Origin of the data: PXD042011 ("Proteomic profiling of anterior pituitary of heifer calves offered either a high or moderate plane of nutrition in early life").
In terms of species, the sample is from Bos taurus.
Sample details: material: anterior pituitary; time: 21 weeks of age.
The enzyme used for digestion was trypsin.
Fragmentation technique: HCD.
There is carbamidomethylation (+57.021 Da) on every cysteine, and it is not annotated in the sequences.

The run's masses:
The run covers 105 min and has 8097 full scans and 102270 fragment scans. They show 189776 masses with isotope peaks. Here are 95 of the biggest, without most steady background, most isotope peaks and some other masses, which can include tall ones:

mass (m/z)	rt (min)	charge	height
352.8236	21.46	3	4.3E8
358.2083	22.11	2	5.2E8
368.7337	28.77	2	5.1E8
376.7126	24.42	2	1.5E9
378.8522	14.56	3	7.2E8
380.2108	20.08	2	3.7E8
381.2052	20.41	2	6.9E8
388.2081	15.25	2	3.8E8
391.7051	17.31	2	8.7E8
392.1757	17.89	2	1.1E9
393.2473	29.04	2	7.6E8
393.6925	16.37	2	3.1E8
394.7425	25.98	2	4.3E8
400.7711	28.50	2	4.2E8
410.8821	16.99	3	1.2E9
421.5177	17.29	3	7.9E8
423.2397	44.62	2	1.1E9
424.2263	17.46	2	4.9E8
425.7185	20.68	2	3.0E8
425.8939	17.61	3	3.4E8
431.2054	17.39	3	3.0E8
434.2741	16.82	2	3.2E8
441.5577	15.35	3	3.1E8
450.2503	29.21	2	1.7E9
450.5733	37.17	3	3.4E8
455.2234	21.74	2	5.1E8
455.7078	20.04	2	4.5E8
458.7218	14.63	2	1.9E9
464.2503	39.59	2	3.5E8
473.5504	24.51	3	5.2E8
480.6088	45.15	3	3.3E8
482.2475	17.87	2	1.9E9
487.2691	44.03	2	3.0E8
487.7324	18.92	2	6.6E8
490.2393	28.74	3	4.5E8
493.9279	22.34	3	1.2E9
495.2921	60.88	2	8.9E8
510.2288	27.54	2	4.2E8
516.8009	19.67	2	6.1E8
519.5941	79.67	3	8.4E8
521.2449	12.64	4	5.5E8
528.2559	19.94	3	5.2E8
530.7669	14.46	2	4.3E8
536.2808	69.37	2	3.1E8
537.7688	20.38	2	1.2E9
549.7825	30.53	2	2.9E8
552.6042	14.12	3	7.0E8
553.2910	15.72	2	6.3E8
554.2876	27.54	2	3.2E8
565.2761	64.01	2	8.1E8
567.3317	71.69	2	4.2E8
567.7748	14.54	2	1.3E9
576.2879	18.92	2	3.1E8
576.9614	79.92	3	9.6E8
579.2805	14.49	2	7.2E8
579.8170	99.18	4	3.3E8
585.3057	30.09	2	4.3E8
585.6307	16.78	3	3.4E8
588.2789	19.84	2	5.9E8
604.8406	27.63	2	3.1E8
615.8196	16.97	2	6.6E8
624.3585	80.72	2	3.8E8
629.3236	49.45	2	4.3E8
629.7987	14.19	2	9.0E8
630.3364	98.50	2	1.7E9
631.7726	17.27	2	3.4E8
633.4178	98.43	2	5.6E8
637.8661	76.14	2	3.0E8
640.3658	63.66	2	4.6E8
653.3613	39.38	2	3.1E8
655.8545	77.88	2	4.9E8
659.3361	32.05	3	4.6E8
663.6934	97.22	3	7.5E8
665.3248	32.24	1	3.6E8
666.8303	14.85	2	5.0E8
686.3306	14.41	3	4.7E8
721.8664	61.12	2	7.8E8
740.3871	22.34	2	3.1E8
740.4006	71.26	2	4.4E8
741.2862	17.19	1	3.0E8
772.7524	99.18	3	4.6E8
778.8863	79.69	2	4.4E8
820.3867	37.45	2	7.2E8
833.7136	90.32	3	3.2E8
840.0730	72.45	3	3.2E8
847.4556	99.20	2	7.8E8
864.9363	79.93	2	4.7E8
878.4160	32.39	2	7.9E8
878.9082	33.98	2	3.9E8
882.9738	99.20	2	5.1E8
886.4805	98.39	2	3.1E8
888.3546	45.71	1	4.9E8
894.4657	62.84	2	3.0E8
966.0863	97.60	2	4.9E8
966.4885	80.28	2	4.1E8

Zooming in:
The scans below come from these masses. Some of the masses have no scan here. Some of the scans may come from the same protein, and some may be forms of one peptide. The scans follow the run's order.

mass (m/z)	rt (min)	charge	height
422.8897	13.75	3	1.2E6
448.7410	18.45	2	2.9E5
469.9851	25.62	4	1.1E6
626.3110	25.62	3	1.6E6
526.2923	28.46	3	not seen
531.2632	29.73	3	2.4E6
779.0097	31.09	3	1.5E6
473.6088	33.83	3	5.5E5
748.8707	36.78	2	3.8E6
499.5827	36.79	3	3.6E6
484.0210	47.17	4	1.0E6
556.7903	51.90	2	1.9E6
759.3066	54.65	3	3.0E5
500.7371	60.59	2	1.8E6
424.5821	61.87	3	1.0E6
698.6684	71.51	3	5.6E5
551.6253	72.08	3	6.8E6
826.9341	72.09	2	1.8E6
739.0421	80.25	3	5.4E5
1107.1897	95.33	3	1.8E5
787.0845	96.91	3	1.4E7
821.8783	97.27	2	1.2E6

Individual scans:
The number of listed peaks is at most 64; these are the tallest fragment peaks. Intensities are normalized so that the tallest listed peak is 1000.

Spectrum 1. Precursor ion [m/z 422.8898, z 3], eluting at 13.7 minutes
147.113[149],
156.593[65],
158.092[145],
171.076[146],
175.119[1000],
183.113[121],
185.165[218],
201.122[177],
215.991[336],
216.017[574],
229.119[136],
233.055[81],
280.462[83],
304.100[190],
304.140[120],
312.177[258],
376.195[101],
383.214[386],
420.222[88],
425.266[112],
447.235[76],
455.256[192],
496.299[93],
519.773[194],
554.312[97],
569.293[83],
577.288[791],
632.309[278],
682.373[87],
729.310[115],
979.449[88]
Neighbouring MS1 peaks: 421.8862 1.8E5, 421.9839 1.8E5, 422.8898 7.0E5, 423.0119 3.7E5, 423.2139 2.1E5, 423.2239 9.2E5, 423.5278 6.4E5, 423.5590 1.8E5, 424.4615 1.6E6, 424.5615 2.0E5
Candidate sequences:
1. IDEARQELHR (0.99)
Peak assignments:
mz,ion
156.593,y_2²⁺
158.092,y_1-NH3
175.119,y_1
201.122,a_2
229.119,b_2
312.177,y_2
425.266,y_3
455.256,y_7²⁺
519.773,y_8²⁺
554.312,y_4
577.288,y_9²⁺
682.373,y_5

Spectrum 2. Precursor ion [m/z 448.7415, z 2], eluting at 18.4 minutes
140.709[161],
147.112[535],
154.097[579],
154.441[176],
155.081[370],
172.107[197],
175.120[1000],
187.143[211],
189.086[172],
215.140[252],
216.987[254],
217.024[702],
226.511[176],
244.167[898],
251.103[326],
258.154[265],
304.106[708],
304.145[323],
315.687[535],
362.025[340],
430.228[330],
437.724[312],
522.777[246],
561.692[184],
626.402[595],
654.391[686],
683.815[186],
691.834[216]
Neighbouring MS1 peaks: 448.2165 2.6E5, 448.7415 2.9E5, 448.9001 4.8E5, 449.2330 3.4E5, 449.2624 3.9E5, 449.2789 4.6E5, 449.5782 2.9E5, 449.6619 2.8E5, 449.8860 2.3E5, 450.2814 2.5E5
Candidate sequences: unknown

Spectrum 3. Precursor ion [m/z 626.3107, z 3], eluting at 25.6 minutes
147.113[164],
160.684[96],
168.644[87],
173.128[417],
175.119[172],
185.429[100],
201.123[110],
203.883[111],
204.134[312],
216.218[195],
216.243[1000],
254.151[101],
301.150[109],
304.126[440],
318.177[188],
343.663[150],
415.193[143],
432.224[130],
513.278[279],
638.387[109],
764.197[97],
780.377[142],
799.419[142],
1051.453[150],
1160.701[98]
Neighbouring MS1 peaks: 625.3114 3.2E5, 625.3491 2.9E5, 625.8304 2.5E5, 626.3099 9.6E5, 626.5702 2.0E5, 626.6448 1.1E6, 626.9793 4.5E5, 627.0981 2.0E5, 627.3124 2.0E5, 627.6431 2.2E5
Candidate sequences:
1. ERRDEIATMETINNGK (0.90)
Peak assignments:
mz,ion
147.113,y_1
204.134,y_2
301.150,y_3-NH3
318.177,y_3
343.663,b_5²⁺
415.193,y_4-NH3
432.224,y_4
780.377,b_13²⁺

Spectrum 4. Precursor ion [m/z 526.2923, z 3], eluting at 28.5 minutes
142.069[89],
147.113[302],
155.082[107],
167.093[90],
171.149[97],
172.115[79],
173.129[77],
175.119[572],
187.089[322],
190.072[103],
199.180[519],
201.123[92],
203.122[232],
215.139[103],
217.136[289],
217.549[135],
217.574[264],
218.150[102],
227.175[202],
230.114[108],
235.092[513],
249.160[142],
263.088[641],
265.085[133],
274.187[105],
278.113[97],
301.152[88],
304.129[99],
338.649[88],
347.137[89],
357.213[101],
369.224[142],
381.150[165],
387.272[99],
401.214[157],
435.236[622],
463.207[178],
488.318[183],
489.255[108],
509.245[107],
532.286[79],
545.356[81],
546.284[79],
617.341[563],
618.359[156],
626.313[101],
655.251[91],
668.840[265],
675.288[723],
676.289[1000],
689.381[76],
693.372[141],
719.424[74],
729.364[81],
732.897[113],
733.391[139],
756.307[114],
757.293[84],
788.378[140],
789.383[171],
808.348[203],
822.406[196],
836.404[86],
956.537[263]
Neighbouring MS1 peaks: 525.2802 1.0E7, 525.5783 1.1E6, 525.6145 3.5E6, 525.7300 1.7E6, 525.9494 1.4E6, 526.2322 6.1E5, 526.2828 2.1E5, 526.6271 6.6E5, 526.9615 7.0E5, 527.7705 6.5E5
Candidate sequences: not identified

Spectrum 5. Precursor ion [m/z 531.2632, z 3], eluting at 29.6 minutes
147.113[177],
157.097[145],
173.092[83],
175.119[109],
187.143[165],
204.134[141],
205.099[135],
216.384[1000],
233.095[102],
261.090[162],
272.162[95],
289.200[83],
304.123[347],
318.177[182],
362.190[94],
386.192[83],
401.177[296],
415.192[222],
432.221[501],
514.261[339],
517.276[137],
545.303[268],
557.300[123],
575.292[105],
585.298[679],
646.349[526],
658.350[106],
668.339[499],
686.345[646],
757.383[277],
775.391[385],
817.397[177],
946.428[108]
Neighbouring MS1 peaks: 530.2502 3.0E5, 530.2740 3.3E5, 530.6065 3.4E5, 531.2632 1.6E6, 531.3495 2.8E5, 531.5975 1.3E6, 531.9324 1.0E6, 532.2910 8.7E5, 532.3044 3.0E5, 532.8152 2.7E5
Relative to scan 3, the neutral mass is about 285.14 Da lighter. Shared peaks include that scan's y_1, y_2, y_3 and y_4.
Candidate sequences:
1. RDEIATMETINNGK (0.99)
Peak assignments:
mz,ion
147.113,y_1
173.092,internal AT
204.134,y_2
205.099,internal TM-CO
233.095,internal TM
261.090,internal ME
318.177,y_3
401.177,b_3
415.192,y_4-NH3
432.221,y_4
514.261,b_4
545.303,y_5
557.300,a_5
585.298,b_5
646.349,y_6
658.350,a_6
668.339,b_6-H2O
686.345,b_6
757.383,y_7-H2O
775.391,y_7
946.428,b_8

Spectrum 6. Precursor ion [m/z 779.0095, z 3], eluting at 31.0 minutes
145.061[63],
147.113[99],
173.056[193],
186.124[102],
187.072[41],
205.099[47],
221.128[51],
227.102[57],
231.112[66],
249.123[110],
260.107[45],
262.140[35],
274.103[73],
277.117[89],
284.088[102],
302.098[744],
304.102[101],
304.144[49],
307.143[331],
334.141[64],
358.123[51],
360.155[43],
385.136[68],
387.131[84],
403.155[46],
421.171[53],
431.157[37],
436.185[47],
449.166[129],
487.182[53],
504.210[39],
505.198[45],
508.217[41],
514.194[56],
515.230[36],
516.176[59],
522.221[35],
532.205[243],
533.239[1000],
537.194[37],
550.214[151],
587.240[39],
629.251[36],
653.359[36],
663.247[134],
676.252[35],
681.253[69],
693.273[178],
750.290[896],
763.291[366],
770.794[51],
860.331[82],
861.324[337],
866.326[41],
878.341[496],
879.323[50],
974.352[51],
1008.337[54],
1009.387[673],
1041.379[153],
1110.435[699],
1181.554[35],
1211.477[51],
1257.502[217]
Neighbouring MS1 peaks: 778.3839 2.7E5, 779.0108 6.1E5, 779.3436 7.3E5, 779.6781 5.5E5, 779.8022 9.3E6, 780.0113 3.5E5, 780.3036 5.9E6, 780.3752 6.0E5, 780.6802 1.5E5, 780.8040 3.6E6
Candidate sequences:
1. GKPEGAIQNNDGLYDPECDDK (0.90)
Peak assignments:
mz,ion
147.113,y_1
186.124,b_2
262.140,y_2
431.157,y_7-NH3²⁺
537.194,y_4
653.359,b_7
763.291,y_6
1041.379,y_8
1181.554,b_12
1211.477,y_10

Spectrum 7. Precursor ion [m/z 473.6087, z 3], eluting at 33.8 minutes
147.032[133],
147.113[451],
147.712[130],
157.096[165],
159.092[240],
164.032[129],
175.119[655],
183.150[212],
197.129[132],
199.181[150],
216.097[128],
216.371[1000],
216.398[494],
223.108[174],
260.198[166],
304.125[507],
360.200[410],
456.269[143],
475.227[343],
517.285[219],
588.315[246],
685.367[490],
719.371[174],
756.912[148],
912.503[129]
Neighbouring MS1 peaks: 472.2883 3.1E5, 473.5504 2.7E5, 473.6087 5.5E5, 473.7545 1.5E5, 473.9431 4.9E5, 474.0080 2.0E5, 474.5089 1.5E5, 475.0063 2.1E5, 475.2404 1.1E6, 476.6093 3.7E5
Candidate sequences:
1. QVKPLPAPLDGQR (0.90)
Peak assignments:
mz,ion
175.119,y_1
360.200,y_3
475.227,y_4
588.315,y_5
685.367,y_6

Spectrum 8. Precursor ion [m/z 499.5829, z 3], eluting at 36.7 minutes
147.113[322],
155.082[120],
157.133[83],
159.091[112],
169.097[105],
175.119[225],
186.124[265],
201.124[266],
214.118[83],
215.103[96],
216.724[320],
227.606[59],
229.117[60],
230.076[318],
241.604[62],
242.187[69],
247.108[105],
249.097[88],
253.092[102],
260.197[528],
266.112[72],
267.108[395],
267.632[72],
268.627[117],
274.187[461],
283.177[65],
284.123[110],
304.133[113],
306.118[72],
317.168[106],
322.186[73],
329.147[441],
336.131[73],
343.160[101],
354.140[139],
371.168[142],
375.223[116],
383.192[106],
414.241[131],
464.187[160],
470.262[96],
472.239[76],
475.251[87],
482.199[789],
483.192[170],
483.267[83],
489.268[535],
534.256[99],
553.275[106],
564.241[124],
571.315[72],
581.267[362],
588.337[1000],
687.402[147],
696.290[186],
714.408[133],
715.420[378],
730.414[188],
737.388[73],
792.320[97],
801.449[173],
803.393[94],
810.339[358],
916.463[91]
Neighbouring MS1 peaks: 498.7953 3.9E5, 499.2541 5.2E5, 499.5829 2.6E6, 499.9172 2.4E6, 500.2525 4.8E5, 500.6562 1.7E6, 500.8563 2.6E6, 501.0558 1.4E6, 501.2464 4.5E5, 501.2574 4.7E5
Candidate sequences:
1. HESQVDNVVNDLK (0.99)
Peak assignments:
mz,ion
147.113,y_1
186.124,internal NV-CO
201.124,internal DL-CO
214.118,internal NV
215.103,internal VD
229.117,internal DL
230.076,internal DN
241.604,b_4²⁺
242.187,y_2-H2O
249.097,b_2-H2O
260.197,y_2
267.108,b_2
329.147,internal VDN
336.131,b_3-H2O
343.160,internal QVD
354.140,b_3
375.223,y_3
464.187,b_4-H2O
472.239,y_4-NH3
482.199,b_4
489.268,y_4
553.275,a_5
564.241,b_5-NH3
571.315,y_5-NH3
581.267,b_5
588.337,y_5
687.402,y_6
696.290,b_6
792.320,b_7-H2O
801.449,y_7
810.339,b_7
916.463,y_8

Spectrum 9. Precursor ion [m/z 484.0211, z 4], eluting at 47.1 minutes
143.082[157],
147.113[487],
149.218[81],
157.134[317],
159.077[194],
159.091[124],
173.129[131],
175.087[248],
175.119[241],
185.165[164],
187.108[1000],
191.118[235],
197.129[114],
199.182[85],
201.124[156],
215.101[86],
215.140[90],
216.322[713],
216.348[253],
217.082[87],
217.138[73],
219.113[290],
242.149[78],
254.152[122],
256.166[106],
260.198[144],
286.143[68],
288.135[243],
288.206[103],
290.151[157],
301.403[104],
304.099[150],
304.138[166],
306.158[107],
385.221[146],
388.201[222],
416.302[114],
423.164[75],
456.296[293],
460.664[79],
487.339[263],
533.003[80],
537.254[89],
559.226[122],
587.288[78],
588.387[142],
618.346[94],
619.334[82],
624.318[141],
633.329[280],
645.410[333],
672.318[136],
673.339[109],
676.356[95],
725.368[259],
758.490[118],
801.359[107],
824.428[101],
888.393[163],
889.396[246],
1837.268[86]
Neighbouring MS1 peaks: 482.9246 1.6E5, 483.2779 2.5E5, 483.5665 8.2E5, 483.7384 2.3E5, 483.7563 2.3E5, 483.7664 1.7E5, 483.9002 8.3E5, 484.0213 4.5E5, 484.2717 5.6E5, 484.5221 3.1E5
Candidate sequences:
1. DVGPHRDLVGELGTAIRK (0.90)
Peak assignments:
mz,ion
147.113,y_1
187.108,a_2
215.101,b_2
254.152,internal VGP
286.143,internal VGE
385.221,internal RDL
416.302,y_3
487.339,y_4
588.387,y_5
619.334,internal PHRDL
645.410,y_6
673.339,b_13²⁺
758.490,y_7

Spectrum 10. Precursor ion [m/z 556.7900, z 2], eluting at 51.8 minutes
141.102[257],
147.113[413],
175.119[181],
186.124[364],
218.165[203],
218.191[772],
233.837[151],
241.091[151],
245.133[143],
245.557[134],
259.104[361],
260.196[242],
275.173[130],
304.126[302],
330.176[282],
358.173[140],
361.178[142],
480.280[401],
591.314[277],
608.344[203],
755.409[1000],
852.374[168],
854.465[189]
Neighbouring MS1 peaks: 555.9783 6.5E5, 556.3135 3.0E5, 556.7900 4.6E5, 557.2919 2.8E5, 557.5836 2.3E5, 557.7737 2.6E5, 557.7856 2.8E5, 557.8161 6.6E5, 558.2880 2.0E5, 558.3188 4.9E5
Candidate sequences:
1. GSNVFQGYLK (0.99)
Peak assignments:
mz,ion
147.113,y_1
241.091,b_3-H2O
259.104,b_3
260.196,y_2
330.176,a_4
358.173,b_4
480.280,y_4
591.314,y_5-NH3
608.344,y_5
755.409,y_6
854.465,y_7

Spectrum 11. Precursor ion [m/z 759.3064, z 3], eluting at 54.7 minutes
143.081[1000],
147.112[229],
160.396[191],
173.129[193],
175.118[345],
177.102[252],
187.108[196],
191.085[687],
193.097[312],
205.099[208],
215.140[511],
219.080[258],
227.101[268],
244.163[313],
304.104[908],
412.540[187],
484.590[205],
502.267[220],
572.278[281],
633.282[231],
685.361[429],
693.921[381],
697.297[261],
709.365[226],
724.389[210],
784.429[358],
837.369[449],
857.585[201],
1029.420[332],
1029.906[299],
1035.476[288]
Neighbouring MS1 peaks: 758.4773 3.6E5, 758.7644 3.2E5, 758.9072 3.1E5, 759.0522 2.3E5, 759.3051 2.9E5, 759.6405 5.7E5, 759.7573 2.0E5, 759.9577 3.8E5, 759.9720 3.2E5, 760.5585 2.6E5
Candidate sequences:
1. SMGYDDVDYGMMSDYGTGRR (0.60)
Peak assignments:
mz,ion
175.118,y_1
191.085,a_2
219.080,b_2
697.297,y_12²⁺
709.365,y_6
1029.420,y_18²⁺

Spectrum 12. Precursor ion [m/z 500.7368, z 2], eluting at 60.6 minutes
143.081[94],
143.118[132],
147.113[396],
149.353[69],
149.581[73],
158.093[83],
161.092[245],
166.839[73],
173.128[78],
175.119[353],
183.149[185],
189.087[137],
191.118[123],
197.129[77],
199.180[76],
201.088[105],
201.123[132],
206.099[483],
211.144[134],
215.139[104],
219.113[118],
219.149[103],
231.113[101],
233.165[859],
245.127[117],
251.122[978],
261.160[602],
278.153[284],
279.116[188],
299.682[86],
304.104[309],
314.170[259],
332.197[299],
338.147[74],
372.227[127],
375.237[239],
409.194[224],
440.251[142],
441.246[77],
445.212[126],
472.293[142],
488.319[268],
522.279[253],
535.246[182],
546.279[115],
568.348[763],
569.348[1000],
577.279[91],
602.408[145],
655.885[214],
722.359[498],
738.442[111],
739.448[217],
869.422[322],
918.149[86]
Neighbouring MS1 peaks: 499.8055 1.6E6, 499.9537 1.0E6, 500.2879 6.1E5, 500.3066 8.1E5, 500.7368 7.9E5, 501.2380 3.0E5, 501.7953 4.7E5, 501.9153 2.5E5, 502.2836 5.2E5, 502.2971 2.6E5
Candidate sequences:
1. MFAEIMMK (0.99)
Peak assignments:
mz,ion
147.113,y_1
251.122,a_2
278.153,y_2
279.116,b_2
314.170,internal AEI
409.194,y_3
445.212,internal AEIM
522.279,y_4
722.359,y_6
869.422,y_7

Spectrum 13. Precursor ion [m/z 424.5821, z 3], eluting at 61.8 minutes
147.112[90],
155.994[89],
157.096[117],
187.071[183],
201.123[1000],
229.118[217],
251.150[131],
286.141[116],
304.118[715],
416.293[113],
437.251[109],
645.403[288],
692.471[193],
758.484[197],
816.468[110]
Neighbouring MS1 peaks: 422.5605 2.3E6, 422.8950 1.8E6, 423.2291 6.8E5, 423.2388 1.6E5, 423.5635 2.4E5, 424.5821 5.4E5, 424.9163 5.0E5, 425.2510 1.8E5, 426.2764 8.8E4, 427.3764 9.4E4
Against scan 9, the neutral mass is about 661.33 Da lighter. Shared peaks include scan 9's y_1, y_3, y_6 and y_7.
Candidate sequences:
1. DLVGELGTAIRK (0.90)
Peak assignments:
mz,ion
147.112,y_1
157.096,internal VG
187.071,internal GE
201.123,a_2
229.118,b_2
286.141,internal VGE
416.293,y_3
645.403,y_6
758.484,y_7

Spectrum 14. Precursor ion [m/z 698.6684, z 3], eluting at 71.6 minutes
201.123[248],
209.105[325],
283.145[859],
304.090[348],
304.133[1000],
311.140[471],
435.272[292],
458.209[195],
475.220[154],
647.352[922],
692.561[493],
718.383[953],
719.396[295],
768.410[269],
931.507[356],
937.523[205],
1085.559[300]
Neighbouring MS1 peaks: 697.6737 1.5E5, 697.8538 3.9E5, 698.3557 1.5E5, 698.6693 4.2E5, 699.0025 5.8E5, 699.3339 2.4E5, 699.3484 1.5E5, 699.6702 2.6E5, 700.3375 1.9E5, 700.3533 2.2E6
Candidate sequences:
1. HAVSFMTCTQNVAPDIFR (0.90)
Peak assignments:
mz,ion
209.105,b_2
435.272,y_3
647.352,y_5
718.383,y_6
931.507,y_8

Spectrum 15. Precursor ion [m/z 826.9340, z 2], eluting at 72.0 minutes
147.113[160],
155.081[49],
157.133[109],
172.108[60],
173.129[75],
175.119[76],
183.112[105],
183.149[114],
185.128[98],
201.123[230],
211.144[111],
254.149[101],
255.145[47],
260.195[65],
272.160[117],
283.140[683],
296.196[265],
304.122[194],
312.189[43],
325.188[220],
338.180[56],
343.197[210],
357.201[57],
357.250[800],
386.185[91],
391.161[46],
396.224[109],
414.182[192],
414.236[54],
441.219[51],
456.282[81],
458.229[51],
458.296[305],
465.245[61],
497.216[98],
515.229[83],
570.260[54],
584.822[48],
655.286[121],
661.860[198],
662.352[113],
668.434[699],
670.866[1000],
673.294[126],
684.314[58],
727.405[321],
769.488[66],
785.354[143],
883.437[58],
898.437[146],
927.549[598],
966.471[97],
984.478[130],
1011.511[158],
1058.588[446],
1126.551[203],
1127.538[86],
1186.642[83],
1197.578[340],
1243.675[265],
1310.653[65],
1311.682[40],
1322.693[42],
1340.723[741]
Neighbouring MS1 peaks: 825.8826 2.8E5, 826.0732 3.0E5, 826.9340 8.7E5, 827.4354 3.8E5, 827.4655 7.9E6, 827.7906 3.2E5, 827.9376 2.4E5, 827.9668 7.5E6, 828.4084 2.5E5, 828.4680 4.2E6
Candidate sequences:
1. ALSAIADLLTNEHER (0.99)
Peak assignments:
mz,ion
157.133,a_2
175.119,y_1
185.128,b_2
254.149,b_3-H2O
272.160,b_3
325.188,b_4-H2O
343.197,b_4
441.219,y_3
456.282,b_5
570.260,y_4
684.314,y_5
785.354,y_6
898.437,y_7
1011.511,y_8
1126.551,y_9
1197.578,y_10
1310.653,y_11
Looks chimeric with: ISLPGQMTGTPITPLK (2+), giving y_1 147.113, b_2 201.123, y_2 260.195, y_3 357.250, y_4 458.296, y_6 668.434, y_9 927.549, y_10 1058.588, y_11 1186.642, y_12 1243.675, y_13 1340.723

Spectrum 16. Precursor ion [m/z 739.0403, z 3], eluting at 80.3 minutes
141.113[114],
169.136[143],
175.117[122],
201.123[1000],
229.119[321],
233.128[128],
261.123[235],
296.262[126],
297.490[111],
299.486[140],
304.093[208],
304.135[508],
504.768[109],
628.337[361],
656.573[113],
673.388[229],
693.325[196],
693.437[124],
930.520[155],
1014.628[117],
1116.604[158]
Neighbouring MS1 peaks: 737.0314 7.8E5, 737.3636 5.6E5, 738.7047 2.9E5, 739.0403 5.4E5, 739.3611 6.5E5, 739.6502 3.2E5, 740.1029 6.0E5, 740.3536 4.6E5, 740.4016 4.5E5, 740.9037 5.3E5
Candidate sequences: not identified

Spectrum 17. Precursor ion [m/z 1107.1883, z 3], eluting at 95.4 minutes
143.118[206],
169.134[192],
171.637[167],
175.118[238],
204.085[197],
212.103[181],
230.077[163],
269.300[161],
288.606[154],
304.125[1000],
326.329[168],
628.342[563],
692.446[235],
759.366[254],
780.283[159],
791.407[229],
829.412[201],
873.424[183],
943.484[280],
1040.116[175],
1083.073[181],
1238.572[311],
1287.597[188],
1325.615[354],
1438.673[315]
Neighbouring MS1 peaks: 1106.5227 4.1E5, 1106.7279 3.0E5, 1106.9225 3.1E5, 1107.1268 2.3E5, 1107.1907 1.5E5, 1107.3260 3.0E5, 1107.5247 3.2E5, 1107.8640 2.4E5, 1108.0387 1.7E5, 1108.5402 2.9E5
Candidate sequences: unassigned

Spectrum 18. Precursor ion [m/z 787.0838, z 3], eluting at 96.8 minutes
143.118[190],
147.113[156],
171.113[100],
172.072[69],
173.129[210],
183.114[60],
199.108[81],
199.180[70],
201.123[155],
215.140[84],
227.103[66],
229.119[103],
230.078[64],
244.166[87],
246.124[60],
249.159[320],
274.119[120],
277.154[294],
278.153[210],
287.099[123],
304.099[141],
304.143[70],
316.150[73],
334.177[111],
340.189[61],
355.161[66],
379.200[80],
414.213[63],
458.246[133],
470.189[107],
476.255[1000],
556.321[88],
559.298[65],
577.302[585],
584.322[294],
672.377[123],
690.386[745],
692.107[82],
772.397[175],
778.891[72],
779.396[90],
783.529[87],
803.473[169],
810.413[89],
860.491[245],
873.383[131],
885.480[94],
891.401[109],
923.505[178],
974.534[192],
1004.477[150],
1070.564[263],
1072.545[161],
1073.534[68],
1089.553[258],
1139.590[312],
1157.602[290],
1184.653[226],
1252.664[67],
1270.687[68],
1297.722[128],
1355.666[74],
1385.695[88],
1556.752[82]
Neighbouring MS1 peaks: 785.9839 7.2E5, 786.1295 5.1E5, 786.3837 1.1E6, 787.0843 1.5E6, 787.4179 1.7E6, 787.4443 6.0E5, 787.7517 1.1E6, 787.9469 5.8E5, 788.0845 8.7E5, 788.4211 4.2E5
Candidate sequences:
1. GIYLHPELFSIDNGLLTPTMK (0.99)
Peak assignments:
mz,ion
143.118,a_2
147.113,y_1
171.113,b_2
172.072,internal NG
173.129,internal SI-CO
183.114,internal SI-H2O
199.108,internal TP
201.123,internal SI
215.140,internal LT
227.103,internal PE
229.119,internal ID
230.078,internal DN
249.159,internal IY-CO
277.154,internal IY
278.153,y_2
287.099,internal DNG
316.150,internal SID
334.177,b_3
340.189,internal PEL
379.200,y_3
414.213,internal YLH
458.246,y_4-H2O
476.255,y_4
556.321,a_5
559.298,y_5-H2O
577.302,y_5
584.322,b_5
672.377,y_6-H2O
690.386,y_6
778.891,b_14²⁺
779.396,b_14²⁺ iso1
803.473,y_7
810.413,b_7
860.491,y_8
923.505,b_8
974.534,y_9
1070.564,b_9
1072.545,y_10-NH3
1089.553,y_10
1139.590,b_10-H2O
1157.602,b_10
1252.664,b_11-H2O
1270.687,b_11
1385.695,b_12

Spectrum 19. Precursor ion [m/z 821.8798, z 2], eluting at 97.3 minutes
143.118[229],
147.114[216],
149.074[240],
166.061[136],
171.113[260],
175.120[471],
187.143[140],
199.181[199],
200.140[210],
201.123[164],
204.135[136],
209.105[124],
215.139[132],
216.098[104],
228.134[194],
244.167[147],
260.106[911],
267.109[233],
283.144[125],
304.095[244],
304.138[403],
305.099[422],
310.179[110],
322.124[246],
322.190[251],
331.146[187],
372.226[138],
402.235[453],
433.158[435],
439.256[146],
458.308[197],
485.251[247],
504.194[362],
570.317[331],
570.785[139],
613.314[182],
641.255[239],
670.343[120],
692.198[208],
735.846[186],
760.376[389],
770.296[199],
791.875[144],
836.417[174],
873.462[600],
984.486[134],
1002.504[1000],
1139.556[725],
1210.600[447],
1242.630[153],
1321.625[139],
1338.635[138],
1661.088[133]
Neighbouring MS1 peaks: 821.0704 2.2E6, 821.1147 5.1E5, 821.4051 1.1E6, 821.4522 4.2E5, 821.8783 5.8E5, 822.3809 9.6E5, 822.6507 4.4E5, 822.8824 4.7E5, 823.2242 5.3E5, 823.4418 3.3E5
Candidate sequences:
1. (+42.01)-MMQAHELFQYFR (0.99)
Peak assignments:
mz,ion
175.120,y_1
209.105,internal AH
260.106,internal MQ
267.109,internal HE
305.099,b_2
322.190,y_2
331.146,internal MQA
433.158,b_3
485.251,y_3
504.194,b_4
613.314,y_4
641.255,b_5
760.376,y_5
770.296,b_6
873.462,y_6
984.486,y_7-H2O
1002.504,y_7
1139.556,y_8
1210.600,y_9
1321.625,y_10-NH3

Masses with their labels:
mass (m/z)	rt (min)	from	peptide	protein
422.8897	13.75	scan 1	IDEARQELHR	ARF6
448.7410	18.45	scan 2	unknown	-
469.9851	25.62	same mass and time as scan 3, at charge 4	ERRDEIATMETINNGK	ALDH9A1
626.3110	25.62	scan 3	ERRDEIATMETINNGK	ALDH9A1
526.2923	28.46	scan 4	unknown	-
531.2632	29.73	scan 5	RDEIATMETINNGK	ALDH9A1
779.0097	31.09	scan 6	GKPEGAIQNNDGLYDPECDDK	EPCAM
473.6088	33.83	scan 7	QVKPLPAPLDGQR	PRPF31
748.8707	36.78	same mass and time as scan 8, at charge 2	HESQVDNVVNDLK	REEP5
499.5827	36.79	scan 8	HESQVDNVVNDLK	REEP5
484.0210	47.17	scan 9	DVGPHRDLVGELGTAIRK	FUCA1
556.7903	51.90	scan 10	GSNVFQGYLK	ACSL1
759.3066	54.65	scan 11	SMGYDDVDYGMMSDYGTGRR (uncertain)	CTNND1, if the peptide is right
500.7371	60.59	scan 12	MFAEIMMK	PRPF31
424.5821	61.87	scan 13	DLVGELGTAIRK	FUCA1
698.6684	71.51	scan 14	HAVSFMTCTQNVAPDIFR	PAM
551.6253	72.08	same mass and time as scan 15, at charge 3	ALSAIADLLTNEHER	CTNND1
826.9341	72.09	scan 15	ALSAIADLLTNEHER	CTNND1
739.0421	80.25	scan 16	unknown	-
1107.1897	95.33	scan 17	unknown	-
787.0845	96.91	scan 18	GIYLHPELFSIDNGLLTPTMK	ACSL1
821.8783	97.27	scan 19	(+42.01)-MMQAHELFQYFR	ACSL1

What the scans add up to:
- Scans 3 and 5: 2 peptides of 4-trimethylaminobutyraldehyde dehydrogenase (ALDH9A1, Q2KJH9). These scans cover residues 86-101 of its 494 residues.
- Scans 7 and 12: 2 peptides of U4/U6 small nuclear ribonucleoprotein Prp31 (PRPF31, A0AAA9RX95). These scans cover residues 59-66 and 369-381 of its 529 residues.
- Scans 9 and 13: 2 peptides of Tissue alpha-L-fucosidase (FUCA1, Q2KIM0). These scans cover residues 160-177 of its 468 residues.
- Scans 10, 18 and 19: 3 peptides of Long-chain-fatty-acid--CoA ligase (ACSL1, A0AAA9TPD6). These scans cover residues 71-82, 583-592 and 726-746 of its 769 residues.